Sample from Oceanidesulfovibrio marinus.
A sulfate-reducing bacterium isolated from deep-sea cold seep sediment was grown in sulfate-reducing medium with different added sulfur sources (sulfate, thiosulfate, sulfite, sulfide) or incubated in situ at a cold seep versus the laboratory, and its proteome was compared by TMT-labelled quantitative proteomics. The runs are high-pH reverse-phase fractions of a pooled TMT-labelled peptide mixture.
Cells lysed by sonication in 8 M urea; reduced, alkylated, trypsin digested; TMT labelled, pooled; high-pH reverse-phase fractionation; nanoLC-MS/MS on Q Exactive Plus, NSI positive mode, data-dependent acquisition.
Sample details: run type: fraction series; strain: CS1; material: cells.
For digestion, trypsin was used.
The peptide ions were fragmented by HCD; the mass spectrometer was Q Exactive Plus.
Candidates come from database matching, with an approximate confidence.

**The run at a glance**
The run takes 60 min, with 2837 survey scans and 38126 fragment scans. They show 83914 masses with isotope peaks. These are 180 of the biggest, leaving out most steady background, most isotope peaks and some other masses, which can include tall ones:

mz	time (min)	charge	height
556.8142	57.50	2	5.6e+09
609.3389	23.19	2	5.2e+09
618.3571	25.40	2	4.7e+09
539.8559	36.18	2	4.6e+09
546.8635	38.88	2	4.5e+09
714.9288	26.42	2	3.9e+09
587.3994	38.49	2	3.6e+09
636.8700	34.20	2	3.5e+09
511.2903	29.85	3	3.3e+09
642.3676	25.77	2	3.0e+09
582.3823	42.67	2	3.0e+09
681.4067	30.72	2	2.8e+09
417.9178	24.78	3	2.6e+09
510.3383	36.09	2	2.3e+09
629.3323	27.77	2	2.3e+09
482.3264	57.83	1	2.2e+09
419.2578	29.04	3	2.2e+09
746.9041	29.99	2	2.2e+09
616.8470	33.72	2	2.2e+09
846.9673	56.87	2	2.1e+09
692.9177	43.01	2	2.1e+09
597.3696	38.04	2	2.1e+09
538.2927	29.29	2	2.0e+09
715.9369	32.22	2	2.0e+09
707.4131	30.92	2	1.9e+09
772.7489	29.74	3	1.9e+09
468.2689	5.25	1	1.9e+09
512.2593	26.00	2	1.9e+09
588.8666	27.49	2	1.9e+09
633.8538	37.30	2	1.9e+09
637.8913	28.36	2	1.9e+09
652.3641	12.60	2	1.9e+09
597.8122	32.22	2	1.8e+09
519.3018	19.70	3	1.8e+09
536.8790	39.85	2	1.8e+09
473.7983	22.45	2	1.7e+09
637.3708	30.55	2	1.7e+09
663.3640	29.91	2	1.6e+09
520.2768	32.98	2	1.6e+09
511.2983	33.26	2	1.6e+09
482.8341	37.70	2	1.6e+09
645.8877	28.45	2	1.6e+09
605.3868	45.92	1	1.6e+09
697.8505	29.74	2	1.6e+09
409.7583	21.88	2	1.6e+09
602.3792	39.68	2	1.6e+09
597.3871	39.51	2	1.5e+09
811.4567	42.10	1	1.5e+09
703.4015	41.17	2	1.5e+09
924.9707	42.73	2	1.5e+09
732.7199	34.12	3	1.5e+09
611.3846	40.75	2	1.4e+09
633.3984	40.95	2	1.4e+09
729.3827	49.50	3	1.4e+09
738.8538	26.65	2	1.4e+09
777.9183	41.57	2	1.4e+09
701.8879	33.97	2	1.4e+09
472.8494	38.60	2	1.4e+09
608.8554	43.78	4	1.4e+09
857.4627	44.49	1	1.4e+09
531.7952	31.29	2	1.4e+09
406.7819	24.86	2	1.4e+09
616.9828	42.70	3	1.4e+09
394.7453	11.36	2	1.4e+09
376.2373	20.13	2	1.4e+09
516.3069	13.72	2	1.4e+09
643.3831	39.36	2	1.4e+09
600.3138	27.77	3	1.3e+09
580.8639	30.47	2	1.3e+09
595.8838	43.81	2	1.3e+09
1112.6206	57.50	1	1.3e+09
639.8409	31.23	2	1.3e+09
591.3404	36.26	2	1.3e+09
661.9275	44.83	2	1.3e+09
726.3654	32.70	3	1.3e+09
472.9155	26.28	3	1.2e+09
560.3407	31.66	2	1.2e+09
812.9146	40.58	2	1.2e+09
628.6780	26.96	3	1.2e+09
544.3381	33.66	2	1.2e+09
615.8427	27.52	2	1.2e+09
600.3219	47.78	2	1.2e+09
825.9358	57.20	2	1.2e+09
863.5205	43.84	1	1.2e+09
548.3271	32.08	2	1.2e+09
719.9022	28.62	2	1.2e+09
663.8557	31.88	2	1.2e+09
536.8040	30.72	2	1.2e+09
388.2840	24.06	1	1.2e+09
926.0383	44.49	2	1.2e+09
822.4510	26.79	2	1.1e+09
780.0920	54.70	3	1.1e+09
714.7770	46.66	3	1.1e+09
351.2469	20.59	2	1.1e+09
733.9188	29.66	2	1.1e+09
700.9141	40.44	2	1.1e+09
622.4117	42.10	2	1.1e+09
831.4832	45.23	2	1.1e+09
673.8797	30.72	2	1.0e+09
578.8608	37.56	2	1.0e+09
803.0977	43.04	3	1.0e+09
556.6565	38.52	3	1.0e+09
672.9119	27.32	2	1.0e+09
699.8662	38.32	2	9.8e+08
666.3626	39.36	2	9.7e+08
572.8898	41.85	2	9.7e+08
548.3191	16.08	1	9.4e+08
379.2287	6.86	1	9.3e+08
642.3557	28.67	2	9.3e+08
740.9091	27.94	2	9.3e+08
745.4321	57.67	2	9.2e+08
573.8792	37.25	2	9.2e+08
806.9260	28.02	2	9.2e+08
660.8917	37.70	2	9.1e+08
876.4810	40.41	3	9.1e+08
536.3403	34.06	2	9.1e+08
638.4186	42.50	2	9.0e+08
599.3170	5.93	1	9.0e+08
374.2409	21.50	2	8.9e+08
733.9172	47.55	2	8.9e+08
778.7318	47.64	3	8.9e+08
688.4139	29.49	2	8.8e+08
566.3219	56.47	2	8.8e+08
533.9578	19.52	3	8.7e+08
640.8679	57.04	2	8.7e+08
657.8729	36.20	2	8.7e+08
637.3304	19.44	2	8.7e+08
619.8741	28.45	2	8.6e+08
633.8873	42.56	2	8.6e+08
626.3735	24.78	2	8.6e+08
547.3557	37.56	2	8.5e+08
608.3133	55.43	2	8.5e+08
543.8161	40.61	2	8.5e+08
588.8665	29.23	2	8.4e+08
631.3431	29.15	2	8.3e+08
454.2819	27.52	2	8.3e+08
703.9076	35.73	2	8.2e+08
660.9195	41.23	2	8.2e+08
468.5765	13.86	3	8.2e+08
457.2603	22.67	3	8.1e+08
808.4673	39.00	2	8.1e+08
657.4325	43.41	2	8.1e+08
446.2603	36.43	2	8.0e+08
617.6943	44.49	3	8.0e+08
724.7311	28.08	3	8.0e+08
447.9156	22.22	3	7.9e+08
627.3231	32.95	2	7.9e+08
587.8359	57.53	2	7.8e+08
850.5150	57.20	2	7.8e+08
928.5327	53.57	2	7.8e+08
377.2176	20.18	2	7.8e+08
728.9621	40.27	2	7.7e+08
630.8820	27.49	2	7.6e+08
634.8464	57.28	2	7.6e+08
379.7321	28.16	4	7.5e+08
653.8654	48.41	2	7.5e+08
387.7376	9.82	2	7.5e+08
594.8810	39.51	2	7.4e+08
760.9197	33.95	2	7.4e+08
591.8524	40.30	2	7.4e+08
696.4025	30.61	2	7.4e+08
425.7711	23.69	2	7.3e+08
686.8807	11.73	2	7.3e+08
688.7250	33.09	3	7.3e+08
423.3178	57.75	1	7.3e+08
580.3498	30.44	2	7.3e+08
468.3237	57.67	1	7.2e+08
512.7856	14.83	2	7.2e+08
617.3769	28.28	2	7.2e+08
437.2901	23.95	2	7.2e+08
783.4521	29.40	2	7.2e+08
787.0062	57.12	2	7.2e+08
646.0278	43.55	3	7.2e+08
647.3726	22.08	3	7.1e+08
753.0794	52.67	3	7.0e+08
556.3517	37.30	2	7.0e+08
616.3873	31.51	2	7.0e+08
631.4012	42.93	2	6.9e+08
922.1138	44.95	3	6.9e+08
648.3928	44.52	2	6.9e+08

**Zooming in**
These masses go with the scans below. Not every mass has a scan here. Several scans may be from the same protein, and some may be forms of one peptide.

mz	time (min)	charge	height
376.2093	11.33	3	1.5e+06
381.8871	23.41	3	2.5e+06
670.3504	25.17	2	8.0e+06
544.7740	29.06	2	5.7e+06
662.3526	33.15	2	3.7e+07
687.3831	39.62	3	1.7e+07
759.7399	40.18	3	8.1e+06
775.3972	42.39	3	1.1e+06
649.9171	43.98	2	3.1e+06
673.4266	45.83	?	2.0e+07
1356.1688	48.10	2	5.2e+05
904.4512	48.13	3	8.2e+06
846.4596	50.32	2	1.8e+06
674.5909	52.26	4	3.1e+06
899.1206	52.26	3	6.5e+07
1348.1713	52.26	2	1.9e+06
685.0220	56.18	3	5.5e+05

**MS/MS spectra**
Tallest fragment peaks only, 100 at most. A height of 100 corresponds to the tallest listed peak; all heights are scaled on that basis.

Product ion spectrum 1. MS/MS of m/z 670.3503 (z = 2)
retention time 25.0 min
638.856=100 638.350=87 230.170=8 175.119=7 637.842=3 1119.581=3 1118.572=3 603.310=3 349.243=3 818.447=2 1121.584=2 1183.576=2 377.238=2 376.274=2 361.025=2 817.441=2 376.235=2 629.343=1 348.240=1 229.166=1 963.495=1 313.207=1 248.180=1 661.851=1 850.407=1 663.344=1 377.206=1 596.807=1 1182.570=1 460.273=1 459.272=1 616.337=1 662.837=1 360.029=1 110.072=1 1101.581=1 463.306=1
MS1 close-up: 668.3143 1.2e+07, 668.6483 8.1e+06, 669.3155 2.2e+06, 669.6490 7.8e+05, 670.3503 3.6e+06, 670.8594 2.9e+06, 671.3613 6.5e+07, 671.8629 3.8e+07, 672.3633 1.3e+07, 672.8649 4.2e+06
Peak assignments: 175.12 is y1 +R, 850.41 is y8, 963.50 is y9 +L, 377.21 is b1 +(tmt)-M(ox), 1101.58 is b9-CH4SO, 638.35 is prec-CH4SO^2, 230.17 is tag ion, 638.86 is prec-CH4SO^2 isotope
Peptide call: (tmt)-M(ox)LGTVTGMER - 70%
Source protein: Gamma-glutamyltransferase family protein (E8L03_02690, A0ABX6NM64), if the peptide is right

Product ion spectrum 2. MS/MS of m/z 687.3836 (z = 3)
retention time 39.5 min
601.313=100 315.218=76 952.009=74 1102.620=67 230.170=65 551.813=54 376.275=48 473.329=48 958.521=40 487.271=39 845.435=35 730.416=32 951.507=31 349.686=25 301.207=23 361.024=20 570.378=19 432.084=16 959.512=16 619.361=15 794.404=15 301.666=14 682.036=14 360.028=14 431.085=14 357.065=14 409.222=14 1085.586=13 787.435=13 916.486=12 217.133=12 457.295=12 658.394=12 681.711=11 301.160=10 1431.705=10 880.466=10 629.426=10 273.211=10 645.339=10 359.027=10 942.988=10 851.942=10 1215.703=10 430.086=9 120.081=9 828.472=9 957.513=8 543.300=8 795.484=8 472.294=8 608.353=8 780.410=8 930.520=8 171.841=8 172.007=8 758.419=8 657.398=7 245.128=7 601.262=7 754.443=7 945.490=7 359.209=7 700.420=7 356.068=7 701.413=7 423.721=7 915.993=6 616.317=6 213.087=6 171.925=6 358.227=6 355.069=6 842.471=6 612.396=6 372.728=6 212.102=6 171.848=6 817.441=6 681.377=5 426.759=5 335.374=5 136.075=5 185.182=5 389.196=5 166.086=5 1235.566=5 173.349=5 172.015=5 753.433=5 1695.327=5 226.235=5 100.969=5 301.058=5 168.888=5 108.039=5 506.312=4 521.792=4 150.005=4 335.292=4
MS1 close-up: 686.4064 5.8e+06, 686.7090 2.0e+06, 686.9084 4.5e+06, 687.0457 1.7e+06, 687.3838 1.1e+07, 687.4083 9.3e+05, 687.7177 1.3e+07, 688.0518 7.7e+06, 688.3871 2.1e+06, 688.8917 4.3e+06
Peak assignments: 376.28 is y1 +K(tmt), 473.33 is y2 +P, 629.43 is y3 +R, 315.22 is y3^2, 372.73 is y4^2 +D, 1102.62 is y7 +PFN, 551.81 is y7^2, 1215.70 is y8 +L, 608.35 is y8^2, 730.42 is y10^2 +PF, 787.44 is y11^2 +N, 880.47 is y13^2 +GE, 301.21 is b1 +(tmt)-A, 358.23 is b2 +G, 487.27 is b3 +E, 601.31 is b4 +N, 845.44 is b6 +PF, 958.52 is b7 +L, 1431.71 is b11, 794.40 is b12^2 +R, 612.40 is y3-NH3, 1085.59 is y7-NH3, 543.30 is y7-NH3^2, 273.21 is a1, 817.44 is a6, 930.52 is a7, 681.38 is prec-H2O^3, 681.71 is prec-NH3^3, 212.10 is int NP, 217.13 is int PF-CO, 245.13 is int PF, 120.08 is immonium F, 230.17 is tag ion
Peptide call: (tmt)-AGENPFLPFNDRPK(tmt) - 99%
Source protein: VOC domain-containing protein (E8L03_17185, A0ABX6NIS8)

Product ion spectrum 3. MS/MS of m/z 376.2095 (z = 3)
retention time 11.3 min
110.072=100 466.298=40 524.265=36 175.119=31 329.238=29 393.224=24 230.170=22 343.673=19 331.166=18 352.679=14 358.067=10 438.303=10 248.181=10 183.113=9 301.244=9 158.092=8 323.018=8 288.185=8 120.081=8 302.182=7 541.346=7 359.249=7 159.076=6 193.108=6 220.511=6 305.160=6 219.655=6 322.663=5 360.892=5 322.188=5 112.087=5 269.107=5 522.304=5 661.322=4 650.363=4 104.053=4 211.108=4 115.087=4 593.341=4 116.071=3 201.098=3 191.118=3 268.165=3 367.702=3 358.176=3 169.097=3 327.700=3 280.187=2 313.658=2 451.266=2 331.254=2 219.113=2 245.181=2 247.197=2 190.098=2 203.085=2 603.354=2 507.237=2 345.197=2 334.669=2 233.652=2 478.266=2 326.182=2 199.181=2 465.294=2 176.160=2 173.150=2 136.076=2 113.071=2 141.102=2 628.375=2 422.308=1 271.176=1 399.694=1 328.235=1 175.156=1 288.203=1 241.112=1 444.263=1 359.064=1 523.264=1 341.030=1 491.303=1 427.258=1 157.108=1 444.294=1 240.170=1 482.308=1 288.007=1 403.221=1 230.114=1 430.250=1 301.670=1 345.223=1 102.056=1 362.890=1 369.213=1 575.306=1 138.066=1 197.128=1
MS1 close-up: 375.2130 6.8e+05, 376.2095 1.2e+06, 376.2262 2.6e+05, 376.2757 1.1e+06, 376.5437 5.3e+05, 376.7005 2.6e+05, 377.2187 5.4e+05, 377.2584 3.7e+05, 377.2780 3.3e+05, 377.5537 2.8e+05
Peak assignments: 175.12 is y1 +R, 322.19 is y2 +F, 393.22 is y3 +A, 524.27 is y4 +M, 661.32 is y5 +H, 331.17 is y5^2, 399.69 is y6^2 +H, 329.24 is b1 +(tmt)-V, 466.30 is b2 +H, 233.65 is b2^2, 603.35 is b3 +H, 302.18 is b3^2, 367.70 is b4^2 +M, 403.22 is b5^2 +A, 157.11 is y1-H2O, 158.09 is y1-NH3, 305.16 is y2-NH3, 507.24 is y4-NH3, 301.24 is a1, 438.30 is a2, 191.12 is int AF-CO, 203.09 is int MA, 219.11 is int AF, 241.11 is int HM-CO, 269.11 is int HM, 104.05 is immonium M, 110.07 is immonium H, 112.09 is immonium R-NH3, 120.08 is immonium F, 230.17 is tag ion
Peptide call: (tmt)-VHHMAFR - 99%
Source protein: VOC domain-containing protein (E8L03_17185, A0ABX6NIS8)

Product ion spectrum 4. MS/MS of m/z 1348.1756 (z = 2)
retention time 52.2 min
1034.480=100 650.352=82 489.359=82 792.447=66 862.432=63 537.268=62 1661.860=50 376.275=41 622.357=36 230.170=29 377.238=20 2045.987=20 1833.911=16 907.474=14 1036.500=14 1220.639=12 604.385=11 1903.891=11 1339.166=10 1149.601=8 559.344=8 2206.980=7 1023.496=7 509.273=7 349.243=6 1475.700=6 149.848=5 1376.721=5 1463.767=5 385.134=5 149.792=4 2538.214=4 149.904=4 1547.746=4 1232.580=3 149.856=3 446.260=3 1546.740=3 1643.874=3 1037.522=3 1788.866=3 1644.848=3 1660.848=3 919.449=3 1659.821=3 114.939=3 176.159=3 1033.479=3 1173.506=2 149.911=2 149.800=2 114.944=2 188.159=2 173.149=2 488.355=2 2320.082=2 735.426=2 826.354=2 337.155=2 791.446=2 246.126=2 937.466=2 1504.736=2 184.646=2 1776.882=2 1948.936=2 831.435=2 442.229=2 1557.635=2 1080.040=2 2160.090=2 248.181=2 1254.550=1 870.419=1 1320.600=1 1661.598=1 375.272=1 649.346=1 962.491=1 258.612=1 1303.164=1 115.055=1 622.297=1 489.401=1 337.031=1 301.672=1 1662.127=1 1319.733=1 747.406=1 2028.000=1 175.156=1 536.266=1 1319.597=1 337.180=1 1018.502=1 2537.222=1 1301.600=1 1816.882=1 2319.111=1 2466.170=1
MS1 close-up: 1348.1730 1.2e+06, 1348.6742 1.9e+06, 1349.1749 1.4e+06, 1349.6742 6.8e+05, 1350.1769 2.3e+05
Peak assignments: 376.28 is y1 +K(tmt), 489.36 is y2 +I, 604.39 is y3 +D, 735.43 is y4 +M, 792.45 is y5 +G, 907.47 is y6 +D, 1149.60 is y8 +LE, 1220.64 is y9 +A, 1376.72 is y11 +GV, 1463.77 is y12 +S, 1661.86 is y14 +PT, 831.44 is y14^2, 1776.88 is y15 +D, 1833.91 is y16 +G, 1948.94 is y17 +D, 2045.99 is y18 +P, 1023.50 is y18^2, 1080.04 is y19^2 +I, 2319.11 is y20 +C(cam), 377.24 is b1 +(tmt)-F, 537.27 is b2 +C(cam), 650.35 is b3 +I, 747.41 is b4 +P, 862.43 is b5 +D, 919.45 is b6 +G, 1034.48 is b7 +D, 1232.58 is b9 +PT, 1475.70 is b12 +SGV, 1546.74 is b13 +A, 1659.82 is b14 +L, 1788.87 is b15 +E, 1903.89 is b16 +D, 2206.98 is b19 +GMD, 2320.08 is b20 +I, 1018.50 is y7-H2O, 1816.88 is y16-NH3, 1301.60 is b10-H2O, 349.24 is a1, 509.27 is a2, 622.36 is a3, 1339.17 is prec-H2O^2, 385.13 is int PDGD, 442.23 is int PTSGV, 230.17 is tag ion, 1547.75 is b13 isotope
Peptide call: (tmt)-FC(cam)IPDGDPTSGVALEDGMDIK(tmt) - 99%
Source protein: Gamma-glutamyltransferase family protein (E8L03_02690, A0ABX6NM64)

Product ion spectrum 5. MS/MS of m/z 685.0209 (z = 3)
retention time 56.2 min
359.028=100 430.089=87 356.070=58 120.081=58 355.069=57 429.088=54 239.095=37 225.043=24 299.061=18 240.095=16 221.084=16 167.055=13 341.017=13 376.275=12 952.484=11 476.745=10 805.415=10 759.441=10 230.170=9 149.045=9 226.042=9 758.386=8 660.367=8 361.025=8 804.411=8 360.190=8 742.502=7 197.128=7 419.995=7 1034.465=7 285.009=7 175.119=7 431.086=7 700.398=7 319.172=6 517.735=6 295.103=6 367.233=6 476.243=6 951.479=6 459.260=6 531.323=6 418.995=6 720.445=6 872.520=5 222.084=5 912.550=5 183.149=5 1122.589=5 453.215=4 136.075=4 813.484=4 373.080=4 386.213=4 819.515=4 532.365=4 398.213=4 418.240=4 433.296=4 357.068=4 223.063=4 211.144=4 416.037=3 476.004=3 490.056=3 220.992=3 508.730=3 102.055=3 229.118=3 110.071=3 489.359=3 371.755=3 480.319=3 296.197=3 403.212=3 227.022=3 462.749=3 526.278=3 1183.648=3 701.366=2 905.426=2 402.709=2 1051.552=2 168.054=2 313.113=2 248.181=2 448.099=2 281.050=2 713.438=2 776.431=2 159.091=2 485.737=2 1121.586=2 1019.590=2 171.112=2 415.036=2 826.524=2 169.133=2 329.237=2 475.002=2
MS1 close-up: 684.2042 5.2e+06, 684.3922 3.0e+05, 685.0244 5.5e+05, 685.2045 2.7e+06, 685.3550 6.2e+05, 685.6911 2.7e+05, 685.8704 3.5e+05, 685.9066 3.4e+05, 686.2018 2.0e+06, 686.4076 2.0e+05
Peak assignments: 175.12 is y1 +R, 319.17 is y3 +GS, 418.24 is y4 +V, 531.32 is y5 +L, 660.37 is y6 +E, 759.44 is y7 +V, 872.52 is y8 +L, 1019.59 is y9 +F, 701.37 is b5, 758.39 is b6 +G, 905.43 is b7 +M(ox), 1034.47 is b8 +E, 102.06 is immonium E, 120.08 is immonium F, 230.17 is tag ion
Peptide call: (tmt)-ALGDDGM(ox)EFLVELVGSR - 90%
Source protein: VOC domain-containing protein (E8L03_17185, A0ABX6NIS8)

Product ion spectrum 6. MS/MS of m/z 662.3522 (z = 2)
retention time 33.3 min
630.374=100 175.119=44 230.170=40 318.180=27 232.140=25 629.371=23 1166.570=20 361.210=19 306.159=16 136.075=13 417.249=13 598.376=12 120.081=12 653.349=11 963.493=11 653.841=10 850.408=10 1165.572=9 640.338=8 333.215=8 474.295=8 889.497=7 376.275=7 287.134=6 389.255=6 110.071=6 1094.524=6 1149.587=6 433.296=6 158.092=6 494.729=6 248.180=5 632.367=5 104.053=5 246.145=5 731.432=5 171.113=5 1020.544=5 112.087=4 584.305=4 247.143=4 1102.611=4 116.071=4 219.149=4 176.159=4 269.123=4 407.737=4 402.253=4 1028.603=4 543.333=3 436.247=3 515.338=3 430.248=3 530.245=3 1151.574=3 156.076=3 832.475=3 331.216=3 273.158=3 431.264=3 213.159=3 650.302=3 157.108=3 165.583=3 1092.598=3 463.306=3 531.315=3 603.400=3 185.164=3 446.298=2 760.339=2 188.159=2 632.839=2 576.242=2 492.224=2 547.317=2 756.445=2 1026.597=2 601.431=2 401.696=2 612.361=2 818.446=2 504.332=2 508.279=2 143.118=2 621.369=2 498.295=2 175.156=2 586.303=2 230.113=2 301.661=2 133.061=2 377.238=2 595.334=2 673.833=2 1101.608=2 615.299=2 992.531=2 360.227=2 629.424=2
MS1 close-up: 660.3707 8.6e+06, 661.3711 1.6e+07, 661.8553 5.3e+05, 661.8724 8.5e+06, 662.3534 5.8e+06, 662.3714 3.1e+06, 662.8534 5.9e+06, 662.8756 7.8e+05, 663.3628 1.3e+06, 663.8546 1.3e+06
Peak assignments: 175.12 is y1 +R, 492.22 is y4 +GME, 850.41 is y8, 963.49 is y9 +L, 361.21 is b1 +(tmt)-M, 474.30 is b2 +L, 531.32 is b3 +G, 632.37 is b4 +T, 731.43 is b5 +V, 832.48 is b6 +T, 889.50 is b7 +G, 1020.54 is b8 +M, 1149.59 is b9 +E, 157.11 is y1-H2O, 158.09 is y1-NH3, 287.13 is y2-NH3, 576.24 is y5-NH3, 333.22 is a1, 446.30 is a2, 653.35 is prec-H2O^2, 653.84 is prec-NH3^2, 104.05 is immonium M, 112.09 is immonium R-NH3, 230.17 is tag ion
Peptide call: (tmt)-MLGTVTGMER - 99%
Source protein: Gamma-glutamyltransferase family protein (E8L03_02690, A0ABX6NM64)

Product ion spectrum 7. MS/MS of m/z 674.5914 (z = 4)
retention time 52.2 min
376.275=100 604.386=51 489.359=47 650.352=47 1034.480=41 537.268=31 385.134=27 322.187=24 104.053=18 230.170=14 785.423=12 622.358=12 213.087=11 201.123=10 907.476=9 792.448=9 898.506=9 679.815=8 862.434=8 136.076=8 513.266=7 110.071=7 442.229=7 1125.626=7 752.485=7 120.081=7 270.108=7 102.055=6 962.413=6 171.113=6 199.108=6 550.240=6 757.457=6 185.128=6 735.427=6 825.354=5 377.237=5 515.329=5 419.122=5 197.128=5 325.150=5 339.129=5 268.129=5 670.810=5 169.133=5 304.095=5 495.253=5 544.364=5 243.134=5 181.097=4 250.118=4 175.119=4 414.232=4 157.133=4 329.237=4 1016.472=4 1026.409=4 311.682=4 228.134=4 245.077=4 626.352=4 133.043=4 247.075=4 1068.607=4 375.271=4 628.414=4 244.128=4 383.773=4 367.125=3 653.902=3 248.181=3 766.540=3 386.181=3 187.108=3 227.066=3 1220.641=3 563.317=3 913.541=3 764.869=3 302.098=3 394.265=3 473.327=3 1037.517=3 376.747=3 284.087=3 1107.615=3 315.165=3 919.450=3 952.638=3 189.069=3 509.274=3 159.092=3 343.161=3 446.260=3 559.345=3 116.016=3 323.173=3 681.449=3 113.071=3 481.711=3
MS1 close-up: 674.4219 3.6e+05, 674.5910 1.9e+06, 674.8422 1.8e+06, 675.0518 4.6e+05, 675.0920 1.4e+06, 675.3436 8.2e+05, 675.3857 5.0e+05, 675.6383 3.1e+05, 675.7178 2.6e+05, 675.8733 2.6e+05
Same neutral mass as scan 4, in a different charge state and at about the same time. Recurring here: that scan's b7, y1, y2, y3, y4, y5, y6 and y9.
Peak assignments: 376.28 is y1 +K(tmt), 489.36 is y2 +I, 604.39 is y3 +D, 735.43 is y4 +M, 792.45 is y5 +G, 907.48 is y6 +D, 1220.64 is y9 +ALE, 377.24 is b1 +(tmt)-F, 537.27 is b2 +C(cam), 650.35 is b3 +I, 862.43 is b5 +PD, 919.45 is b6 +G, 1034.48 is b7 +D, 1016.47 is b7-H2O, 509.27 is a2, 622.36 is a3, 157.13 is int AL-CO, 171.11 is int VA, 181.10 is int PT-H2O, 185.13 is int AL, 189.07 is int GM, 199.11 is int PT, 213.09 is int PD, 227.07 is int ED-H2O, 228.13 is int GVA, 243.13 is int LE, 244.13 is int SGV, 245.08 is int ED, 247.08 is int MD, 270.11 is int PDG, 284.09 is int EDG-H2O, 302.10 is int EDG, 304.10 is int DGM, 315.17 is int SGVA, 343.16 is int PTSG, 385.13 is int PDGD, 419.12 is int DGMD, 442.23 is int PTSGV, 513.27 is int PTSGVA, 102.06 is immonium E, 104.05 is immonium M, 120.08 is immonium F, 133.04 is immonium C(cam), 230.17 is tag ion
Peptide call: (tmt)-FC(cam)IPDGDPTSGVALEDGMDIK(tmt) - 99%
Source protein: Gamma-glutamyltransferase family protein (E8L03_02690, A0ABX6NM64)

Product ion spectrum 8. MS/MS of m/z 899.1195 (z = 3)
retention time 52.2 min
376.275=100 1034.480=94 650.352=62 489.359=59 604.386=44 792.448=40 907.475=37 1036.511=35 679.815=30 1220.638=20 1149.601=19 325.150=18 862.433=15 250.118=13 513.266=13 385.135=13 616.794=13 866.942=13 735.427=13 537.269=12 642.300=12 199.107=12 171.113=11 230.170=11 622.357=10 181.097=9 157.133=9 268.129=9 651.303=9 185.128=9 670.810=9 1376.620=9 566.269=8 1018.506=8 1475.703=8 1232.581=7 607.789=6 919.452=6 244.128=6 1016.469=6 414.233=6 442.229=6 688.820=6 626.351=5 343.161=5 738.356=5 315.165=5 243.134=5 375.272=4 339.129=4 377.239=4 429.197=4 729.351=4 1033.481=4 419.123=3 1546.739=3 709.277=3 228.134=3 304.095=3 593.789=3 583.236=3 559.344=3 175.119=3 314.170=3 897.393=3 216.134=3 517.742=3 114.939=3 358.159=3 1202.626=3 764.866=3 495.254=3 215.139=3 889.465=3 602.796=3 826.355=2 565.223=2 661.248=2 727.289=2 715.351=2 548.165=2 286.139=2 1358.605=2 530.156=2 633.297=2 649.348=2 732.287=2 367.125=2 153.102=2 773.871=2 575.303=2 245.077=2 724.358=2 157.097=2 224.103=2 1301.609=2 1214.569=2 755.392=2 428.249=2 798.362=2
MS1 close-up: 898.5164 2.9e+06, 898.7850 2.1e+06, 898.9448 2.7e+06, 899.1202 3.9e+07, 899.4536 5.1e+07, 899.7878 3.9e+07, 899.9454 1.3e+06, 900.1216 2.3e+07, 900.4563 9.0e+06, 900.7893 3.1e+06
The same neutral mass as scan 4, at another charge and at about the same time. Shared peaks include scan 4's y1, y2, y3, y4, y5, y6, y8 and y9.
Peak assignments: 376.28 is y1 +K(tmt), 489.36 is y2 +I, 604.39 is y3 +D, 735.43 is y4 +M, 792.45 is y5 +G, 907.48 is y6 +D, 1036.51 is y7 +E, 1149.60 is y8 +L, 575.30 is y8^2, 1220.64 is y9 +A, 377.24 is b1 +(tmt)-F, 537.27 is b2 +C(cam), 650.35 is b3 +I, 862.43 is b5 +PD, 919.45 is b6 +G, 1034.48 is b7 +D, 1232.58 is b9 +PT, 1475.70 is b12 +SGV, 1546.74 is b13 +A, 889.47 is y6-H2O, 1018.51 is y7-H2O, 1202.63 is y9-H2O, 1016.47 is b7-H2O, 1214.57 is b9-H2O, 1301.61 is b10-H2O, 622.36 is a3, 157.10 is int GV, 157.13 is int AL-CO, 171.11 is int VA, 181.10 is int PT-H2O, 185.13 is int AL, 199.11 is int PT, 215.14 is int LE-CO, 228.13 is int GVA, 243.13 is int LE, 244.13 is int SGV, 245.08 is int ED, 268.13 is int PTS-H2O, 286.14 is int PTS, 304.10 is int DGM, 314.17 is int ALE, 315.17 is int SGVA, 343.16 is int PTSG, 358.16 is int LED, 385.14 is int PDGD, 419.12 is int DGMD, 429.20 is int ALED, 442.23 is int PTSGV, 513.27 is int PTSGVA, 583.24 is int PDGDPT, 230.17 is tag ion
Peptide call: (tmt)-FC(cam)IPDGDPTSGVALEDGMDIK(tmt) - 99%
Source protein: Gamma-glutamyltransferase family protein (E8L03_02690, A0ABX6NM64)

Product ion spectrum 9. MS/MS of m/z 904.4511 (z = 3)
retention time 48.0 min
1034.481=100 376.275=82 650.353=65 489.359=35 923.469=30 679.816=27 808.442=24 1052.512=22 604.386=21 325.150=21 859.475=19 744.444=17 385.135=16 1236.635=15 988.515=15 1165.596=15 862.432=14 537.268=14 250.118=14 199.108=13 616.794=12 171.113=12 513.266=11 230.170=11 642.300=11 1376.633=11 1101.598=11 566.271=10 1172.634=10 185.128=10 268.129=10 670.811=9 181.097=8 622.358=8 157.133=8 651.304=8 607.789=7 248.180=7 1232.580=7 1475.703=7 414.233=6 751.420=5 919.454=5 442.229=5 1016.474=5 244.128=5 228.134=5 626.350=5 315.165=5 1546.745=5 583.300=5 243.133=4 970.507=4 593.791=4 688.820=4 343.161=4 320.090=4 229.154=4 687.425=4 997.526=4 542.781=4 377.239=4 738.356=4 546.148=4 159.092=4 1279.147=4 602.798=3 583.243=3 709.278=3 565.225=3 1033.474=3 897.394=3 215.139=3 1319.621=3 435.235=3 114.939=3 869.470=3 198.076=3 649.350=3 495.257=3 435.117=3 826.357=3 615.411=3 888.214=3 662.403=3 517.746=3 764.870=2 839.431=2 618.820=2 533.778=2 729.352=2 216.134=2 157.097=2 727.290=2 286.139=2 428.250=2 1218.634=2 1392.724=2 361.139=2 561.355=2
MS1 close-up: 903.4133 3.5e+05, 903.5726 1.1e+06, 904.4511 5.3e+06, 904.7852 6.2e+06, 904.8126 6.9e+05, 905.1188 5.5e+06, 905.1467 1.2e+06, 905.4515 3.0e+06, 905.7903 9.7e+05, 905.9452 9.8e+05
Relative to scan 8, the neutral mass is about 15.99 Da heavier. Recurring here: scan 8's b6, b7, b9, b12, b13, y1, y2 and y3. Shifted by that mass: scan 8's y4 to 751.42, y5 to 808.44, y6 to 923.47, y7 to 1052.51, y8 to 1165.60.
Peak assignments: 376.28 is y1 +K(tmt), 489.36 is y2 +I, 604.39 is y3 +D, 751.42 is y4 +M(ox), 808.44 is y5 +G, 923.47 is y6 +D, 1052.51 is y7 +E, 1165.60 is y8 +L, 583.30 is y8^2, 1236.64 is y9 +A, 618.82 is y9^2, 1392.72 is y11 +GV, 839.43 is y14^2 +PTS, 377.24 is b1 +(tmt)-F, 537.27 is b2 +C(cam), 650.35 is b3 +I, 862.43 is b5 +PD, 919.45 is b6 +G, 1034.48 is b7 +D, 1232.58 is b9 +PT, 1319.62 is b10 +S, 1376.63 is b11 +G, 1475.70 is b12 +V, 1546.75 is b13 +A, 687.43 is y4-CH4SO, 744.44 is y5-CH4SO, 859.48 is y6-CH4SO, 988.52 is y7-CH4SO, 1101.60 is y8-CH4SO, 1172.63 is y9-CH4SO, 1016.47 is b7-H2O, 622.36 is a3, 157.10 is int GV, 157.13 is int AL-CO, 171.11 is int VA, 181.10 is int PT-H2O, 185.13 is int AL, 199.11 is int PT, 215.14 is int LE-CO, 228.13 is int GVA, 243.13 is int LE, 244.13 is int SGV, 268.13 is int PTS-H2O, 286.14 is int PTS, 315.17 is int SGVA, 320.09 is int DGM(ox), 343.16 is int PTSG, 385.14 is int PDGD, 435.12 is int DGM(ox)D, 442.23 is int PTSGV, 513.27 is int PTSGVA, 230.17 is tag ion
Peptide call: (tmt)-FC(cam)IPDGDPTSGVALEDGM(ox)DIK(tmt) - 99%
Source protein: Gamma-glutamyltransferase family protein (E8L03_02690, A0ABX6NM64)

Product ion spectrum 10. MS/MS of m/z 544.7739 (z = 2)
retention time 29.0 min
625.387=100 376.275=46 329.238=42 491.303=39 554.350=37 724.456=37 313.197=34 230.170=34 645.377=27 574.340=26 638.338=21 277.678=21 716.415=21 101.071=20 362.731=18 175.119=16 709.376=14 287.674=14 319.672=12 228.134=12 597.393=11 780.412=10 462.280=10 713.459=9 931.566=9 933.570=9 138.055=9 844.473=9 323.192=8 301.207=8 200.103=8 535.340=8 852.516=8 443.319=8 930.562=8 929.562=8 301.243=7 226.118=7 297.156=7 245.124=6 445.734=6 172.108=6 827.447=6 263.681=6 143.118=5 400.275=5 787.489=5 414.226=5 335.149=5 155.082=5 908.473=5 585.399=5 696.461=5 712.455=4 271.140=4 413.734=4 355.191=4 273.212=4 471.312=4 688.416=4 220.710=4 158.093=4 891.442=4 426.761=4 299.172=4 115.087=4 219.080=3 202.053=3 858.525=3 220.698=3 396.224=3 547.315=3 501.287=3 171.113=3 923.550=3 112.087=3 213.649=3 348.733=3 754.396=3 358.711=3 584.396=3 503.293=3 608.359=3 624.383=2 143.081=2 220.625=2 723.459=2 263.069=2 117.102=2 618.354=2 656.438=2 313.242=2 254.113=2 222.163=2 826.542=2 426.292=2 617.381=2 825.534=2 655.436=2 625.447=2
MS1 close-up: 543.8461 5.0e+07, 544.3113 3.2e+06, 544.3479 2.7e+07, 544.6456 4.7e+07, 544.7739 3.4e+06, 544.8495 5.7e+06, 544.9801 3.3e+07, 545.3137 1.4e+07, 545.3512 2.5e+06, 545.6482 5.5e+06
Peak assignments: none made
Peptide call: no peptide assigned
Part of the spectrum fits: (tmt)-VPQAVQAAM(ox)DK(tmt) (3+, m/z 544.64): 376.28 is y1, 426.29 is b2, 491.30 is y2, 554.35 is b3, 625.39 is b4, 638.34 is y3, 709.38 is y4, 724.46 is b5, 780.41 is y5, 852.52 is b6, 908.47 is y6, 923.55 is b7

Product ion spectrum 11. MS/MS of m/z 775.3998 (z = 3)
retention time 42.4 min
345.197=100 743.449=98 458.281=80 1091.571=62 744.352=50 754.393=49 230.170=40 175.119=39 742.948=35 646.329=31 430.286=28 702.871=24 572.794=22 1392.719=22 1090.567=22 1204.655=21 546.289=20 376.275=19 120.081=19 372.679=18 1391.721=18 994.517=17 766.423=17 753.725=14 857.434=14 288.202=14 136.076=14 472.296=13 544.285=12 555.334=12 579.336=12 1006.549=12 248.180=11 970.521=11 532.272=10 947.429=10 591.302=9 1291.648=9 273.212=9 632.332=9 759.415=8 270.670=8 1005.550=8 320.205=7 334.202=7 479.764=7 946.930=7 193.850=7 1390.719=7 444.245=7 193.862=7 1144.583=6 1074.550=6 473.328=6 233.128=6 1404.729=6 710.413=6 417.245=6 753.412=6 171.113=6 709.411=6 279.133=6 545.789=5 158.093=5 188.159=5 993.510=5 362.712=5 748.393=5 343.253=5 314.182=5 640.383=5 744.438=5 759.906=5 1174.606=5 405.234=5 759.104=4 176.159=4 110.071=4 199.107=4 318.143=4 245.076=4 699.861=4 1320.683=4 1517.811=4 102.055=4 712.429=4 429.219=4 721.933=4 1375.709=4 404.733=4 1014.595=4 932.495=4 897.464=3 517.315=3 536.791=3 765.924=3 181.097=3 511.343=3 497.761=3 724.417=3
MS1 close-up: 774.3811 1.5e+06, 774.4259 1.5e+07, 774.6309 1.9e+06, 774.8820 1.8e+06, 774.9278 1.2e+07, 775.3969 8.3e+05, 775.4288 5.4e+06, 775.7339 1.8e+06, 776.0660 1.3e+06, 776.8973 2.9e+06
Peak assignments: none made
Peptide call: none found

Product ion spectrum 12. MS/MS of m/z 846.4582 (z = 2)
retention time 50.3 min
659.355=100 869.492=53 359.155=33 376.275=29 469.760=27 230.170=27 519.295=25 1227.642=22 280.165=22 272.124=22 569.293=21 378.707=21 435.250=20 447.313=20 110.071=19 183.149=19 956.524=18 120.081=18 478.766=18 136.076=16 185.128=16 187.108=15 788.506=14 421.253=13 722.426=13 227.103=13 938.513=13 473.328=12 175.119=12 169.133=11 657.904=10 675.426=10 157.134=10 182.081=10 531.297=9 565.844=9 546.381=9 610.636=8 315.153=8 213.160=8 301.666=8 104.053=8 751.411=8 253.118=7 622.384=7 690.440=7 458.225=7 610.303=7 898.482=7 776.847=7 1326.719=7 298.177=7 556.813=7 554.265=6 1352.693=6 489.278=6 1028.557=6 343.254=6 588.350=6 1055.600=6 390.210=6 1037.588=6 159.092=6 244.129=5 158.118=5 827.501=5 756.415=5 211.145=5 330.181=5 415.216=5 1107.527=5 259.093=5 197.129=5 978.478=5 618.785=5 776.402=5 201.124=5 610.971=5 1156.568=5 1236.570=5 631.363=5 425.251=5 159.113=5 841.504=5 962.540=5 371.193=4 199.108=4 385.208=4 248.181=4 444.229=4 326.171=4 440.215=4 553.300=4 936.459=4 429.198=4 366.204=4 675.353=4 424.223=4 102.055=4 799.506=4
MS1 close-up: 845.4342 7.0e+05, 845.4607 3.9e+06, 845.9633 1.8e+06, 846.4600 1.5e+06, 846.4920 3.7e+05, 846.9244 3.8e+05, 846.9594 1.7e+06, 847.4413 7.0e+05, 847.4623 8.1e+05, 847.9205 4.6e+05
Peak assignments: 182.08 is y1 +Y, 253.12 is y2 +A, 366.20 is y3 +L, 531.30 is b3 +(tmt)-TEA, 659.36 is b4 +Q, 756.42 is b5 +P, 869.49 is b6 +I, 956.52 is b7 +S, 1055.60 is b8 +V, 1227.64 is b10 +GD, 1326.72 is b11 +V, 938.51 is b7-H2O, 1037.59 is b8-H2O, 631.36 is a4, 244.13 is int SVG, 272.12 is int VGD, 280.17 is int PIS-H2O, 298.18 is int PIS, 359.16 is int SVGD, 371.19 is int VGDV, 385.21 is int GDVL, 569.29 is int PISVGD, 102.06 is immonium E, 136.08 is immonium Y, 230.17 is tag ion
Peptide call: (tmt)-TEAQPISVGDVLAY - 99%
Source protein: SDR family oxidoreductase (E8L03_13655, A0ABX6NGZ9)

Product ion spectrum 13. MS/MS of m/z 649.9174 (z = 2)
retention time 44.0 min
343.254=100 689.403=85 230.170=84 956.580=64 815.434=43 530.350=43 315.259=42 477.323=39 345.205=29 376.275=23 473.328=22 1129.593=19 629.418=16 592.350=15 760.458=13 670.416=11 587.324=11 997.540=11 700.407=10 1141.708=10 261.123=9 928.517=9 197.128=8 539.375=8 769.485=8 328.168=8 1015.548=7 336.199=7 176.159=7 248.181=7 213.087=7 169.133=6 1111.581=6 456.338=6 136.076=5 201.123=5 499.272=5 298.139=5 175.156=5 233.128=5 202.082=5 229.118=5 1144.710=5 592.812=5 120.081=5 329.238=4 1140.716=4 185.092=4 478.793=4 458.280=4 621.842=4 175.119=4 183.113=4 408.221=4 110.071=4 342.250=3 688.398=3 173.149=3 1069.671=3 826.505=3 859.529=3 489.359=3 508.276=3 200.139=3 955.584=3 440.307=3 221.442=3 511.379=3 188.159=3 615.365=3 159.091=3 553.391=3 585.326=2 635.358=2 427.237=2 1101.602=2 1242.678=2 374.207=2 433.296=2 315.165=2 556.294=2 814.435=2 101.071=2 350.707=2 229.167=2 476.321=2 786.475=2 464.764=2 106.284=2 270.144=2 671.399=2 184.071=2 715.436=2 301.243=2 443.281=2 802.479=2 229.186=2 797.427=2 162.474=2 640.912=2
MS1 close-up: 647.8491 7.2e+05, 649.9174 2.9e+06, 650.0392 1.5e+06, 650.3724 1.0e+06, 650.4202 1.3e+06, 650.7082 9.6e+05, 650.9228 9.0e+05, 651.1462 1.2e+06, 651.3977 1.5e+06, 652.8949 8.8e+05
Peak assignments: 376.28 is y1 +K(tmt), 473.33 is y2 +P, 530.35 is y3 +G, 629.42 is y4 +V, 760.46 is y5 +M, 859.53 is y6 +V, 956.58 is y7 +P, 478.79 is y7^2, 343.25 is b1 +(tmt)-L, 440.31 is b2 +P, 539.38 is b3 +V, 670.42 is b4 +M, 769.49 is b5 +V, 826.51 is b6 +G, 315.26 is a1, 511.38 is a3, 640.91 is prec-H2O^2, 328.17 is int PVM, 427.24 is int PVMV, 230.17 is tag ion
Peptide call: (tmt)-LPVMVGPK(tmt) - 99%
Source protein: SDR family oxidoreductase (E8L03_13655, A0ABX6NGZ9)

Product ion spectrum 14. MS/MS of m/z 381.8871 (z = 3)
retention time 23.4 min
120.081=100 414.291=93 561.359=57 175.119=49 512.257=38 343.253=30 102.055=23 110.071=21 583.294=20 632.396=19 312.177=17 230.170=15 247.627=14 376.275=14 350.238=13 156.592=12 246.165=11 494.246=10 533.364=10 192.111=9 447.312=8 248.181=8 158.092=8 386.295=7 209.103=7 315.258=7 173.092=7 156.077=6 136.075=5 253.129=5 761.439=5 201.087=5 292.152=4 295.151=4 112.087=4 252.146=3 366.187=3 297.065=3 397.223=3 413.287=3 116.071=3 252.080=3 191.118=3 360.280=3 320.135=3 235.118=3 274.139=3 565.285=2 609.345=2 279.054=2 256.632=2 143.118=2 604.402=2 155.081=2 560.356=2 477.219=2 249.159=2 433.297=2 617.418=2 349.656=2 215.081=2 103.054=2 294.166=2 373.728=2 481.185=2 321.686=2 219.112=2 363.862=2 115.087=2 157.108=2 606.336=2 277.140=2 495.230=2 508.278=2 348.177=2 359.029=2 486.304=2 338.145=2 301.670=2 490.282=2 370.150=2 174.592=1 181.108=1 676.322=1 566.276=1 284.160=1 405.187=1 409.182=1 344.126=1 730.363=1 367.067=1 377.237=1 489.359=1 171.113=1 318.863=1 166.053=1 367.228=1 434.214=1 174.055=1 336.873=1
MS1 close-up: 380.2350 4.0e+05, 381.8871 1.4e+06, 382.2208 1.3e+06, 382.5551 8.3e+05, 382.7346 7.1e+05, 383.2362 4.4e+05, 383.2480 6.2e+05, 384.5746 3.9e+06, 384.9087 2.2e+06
Peak assignments: 175.12 is y1 +R, 312.18 is y2 +H, 156.59 is y2^2, 192.11 is y3^2 +A, 512.26 is y4 +E, 256.63 is y4^2, 583.29 is y5 +A, 292.15 is y5^2, 730.36 is y6 +F, 343.25 is b1 +(tmt)-L, 414.29 is b2 +A, 561.36 is b3 +F, 632.40 is b4 +A, 761.44 is b5 +E, 157.11 is y1-H2O, 158.09 is y1-NH3, 294.17 is y2-H2O, 295.15 is y2-NH3, 366.19 is y3-NH3, 494.25 is y4-H2O, 495.23 is y4-NH3, 247.63 is y4-H2O^2, 565.29 is y5-H2O, 315.26 is a1, 386.30 is a2, 533.36 is a3, 604.40 is a4, 173.09 is int AE-CO, 181.11 is int AH-CO, 191.12 is int AF-CO, 201.09 is int AE, 209.10 is int AH, 219.11 is int AF, 320.14 is int EAH-H2O, 338.15 is int EAH, 409.18 is int AEAH, 102.06 is immonium E, 110.07 is immonium H, 112.09 is immonium R-NH3, 120.08 is immonium F, 230.17 is tag ion
Peptide call: (tmt)-LAFAEAHR - 99%
Source protein: Gamma-glutamyltransferase family protein (E8L03_02690, A0ABX6NM64)

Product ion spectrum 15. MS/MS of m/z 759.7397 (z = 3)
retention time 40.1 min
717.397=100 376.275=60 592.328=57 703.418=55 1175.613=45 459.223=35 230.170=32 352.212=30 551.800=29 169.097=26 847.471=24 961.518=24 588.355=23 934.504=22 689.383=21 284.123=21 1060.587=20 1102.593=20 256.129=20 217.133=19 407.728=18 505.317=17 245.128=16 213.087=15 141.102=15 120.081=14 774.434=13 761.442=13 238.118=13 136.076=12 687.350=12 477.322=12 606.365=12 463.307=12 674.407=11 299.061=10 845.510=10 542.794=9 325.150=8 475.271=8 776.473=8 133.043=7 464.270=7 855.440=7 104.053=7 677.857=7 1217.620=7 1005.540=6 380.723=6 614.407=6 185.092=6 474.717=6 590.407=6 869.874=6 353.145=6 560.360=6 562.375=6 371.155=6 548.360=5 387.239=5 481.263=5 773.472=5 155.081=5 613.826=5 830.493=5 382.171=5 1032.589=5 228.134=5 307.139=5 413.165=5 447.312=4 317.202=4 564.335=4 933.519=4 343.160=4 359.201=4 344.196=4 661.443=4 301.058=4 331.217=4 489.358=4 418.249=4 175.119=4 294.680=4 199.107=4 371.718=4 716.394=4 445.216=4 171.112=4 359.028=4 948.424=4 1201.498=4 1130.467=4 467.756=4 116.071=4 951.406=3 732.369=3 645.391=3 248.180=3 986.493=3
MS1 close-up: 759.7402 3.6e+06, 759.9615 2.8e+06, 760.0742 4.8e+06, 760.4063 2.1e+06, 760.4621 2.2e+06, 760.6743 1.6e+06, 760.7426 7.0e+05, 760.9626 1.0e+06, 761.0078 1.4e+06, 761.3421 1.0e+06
Peak assignments: 376.28 is y1 +K(tmt), 505.32 is y2 +E, 606.37 is y3 +T, 703.42 is y4 +P, 352.21 is y4^2, 380.72 is y5^2 +G, 847.47 is y6 +S, 934.50 is y7 +S, 467.76 is y7^2, 1005.54 is y8 +A, 1102.59 is y9 +P, 551.80 is y9^2, 1217.62 is y10 +D, 331.22 is b1 +(tmt)-T, 418.25 is b2 +S, 475.27 is b3 +G, 588.36 is b4 +I, 717.40 is b5 +E, 961.52 is b7 +PF, 1060.59 is b8 +V, 1175.61 is b9 +D, 294.68 is y3-H2O^2, 371.72 is y5-H2O^2, 542.79 is y9-H2O^2, 560.36 is a4, 933.52 is a7, 1032.59 is a8, 141.10 is int PA-CO, 155.08 is int GP, 169.10 is int PA, 171.11 is int GI, 185.09 is int DP-CO, 199.11 is int PT, 213.09 is int DP, 217.13 is int PF-CO, 238.12 is int PAS-H2O, 245.13 is int PF, 256.13 is int PAS, 284.12 is int DPA, 343.16 is int PASS, 344.20 is int PFV, 371.16 is int DPAS, 459.22 is int PFVD, 120.08 is immonium F, 230.17 is tag ion
Peptide call: (tmt)-TSGIEPFVDPASSGPTEK(tmt) - 99%
Source protein: VOC domain-containing protein (E8L03_17185, A0ABX6NIS8)

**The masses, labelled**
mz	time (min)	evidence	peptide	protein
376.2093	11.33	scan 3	(tmt)-VHHMAFR	VOC domain-containing protein (A0ABX6NIS8)
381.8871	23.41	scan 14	(tmt)-LAFAEAHR	Gamma-glutamyltransferase family protein (A0ABX6NM64)
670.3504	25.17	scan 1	(tmt)-M(ox)LGTVTGMER (uncertain)	Gamma-glutamyltransferase family protein (A0ABX6NM64), if the peptide is right
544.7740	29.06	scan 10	unassigned	-
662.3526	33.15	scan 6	(tmt)-MLGTVTGMER	Gamma-glutamyltransferase family protein (A0ABX6NM64)
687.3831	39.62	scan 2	(tmt)-AGENPFLPFNDRPK(tmt)	VOC domain-containing protein (A0ABX6NIS8)
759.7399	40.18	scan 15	(tmt)-TSGIEPFVDPASSGPTEK(tmt)	VOC domain-containing protein (A0ABX6NIS8)
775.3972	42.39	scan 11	unassigned	-
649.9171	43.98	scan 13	(tmt)-LPVMVGPK(tmt)	SDR family oxidoreductase (A0ABX6NGZ9)
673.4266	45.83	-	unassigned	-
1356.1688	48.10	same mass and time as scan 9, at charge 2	(tmt)-FC(cam)IPDGDPTSGVALEDGM(ox)DIK(tmt)	Gamma-glutamyltransferase family protein (A0ABX6NM64)
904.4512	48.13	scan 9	(tmt)-FC(cam)IPDGDPTSGVALEDGM(ox)DIK(tmt)	Gamma-glutamyltransferase family protein (A0ABX6NM64)
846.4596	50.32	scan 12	(tmt)-TEAQPISVGDVLAY	SDR family oxidoreductase (A0ABX6NGZ9)
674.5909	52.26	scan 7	(tmt)-FC(cam)IPDGDPTSGVALEDGMDIK(tmt)	Gamma-glutamyltransferase family protein (A0ABX6NM64)
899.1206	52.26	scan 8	(tmt)-FC(cam)IPDGDPTSGVALEDGMDIK(tmt)	Gamma-glutamyltransferase family protein (A0ABX6NM64)
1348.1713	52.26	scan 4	(tmt)-FC(cam)IPDGDPTSGVALEDGMDIK(tmt)	Gamma-glutamyltransferase family protein (A0ABX6NM64)
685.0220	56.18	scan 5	(tmt)-ALGDDGM(ox)EFLVELVGSR	VOC domain-containing protein (A0ABX6NIS8)

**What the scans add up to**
- Scans 2, 3, 5 and 15: 4 peptides of VOC domain-containing protein (E8L03_17185, A0ABX6NIS8). These scans cover residues 89-102, 254-271, 280-286 and 296-312 of its 359 residues.
- Scans 4, 6, 7, 8, 9 and 14: 3 peptides of Gamma-glutamyltransferase family protein (E8L03_02690, A0ABX6NM64). These scans cover residues 310-317, 482-502 and 513-522 of its 555 residues. Scan 1 may belong here too.
- Scans 12 and 13: 2 peptides of SDR family oxidoreductase (E8L03_13655, A0ABX6NGZ9). These scans cover residues 186-193 and 197-210 of its 523 residues.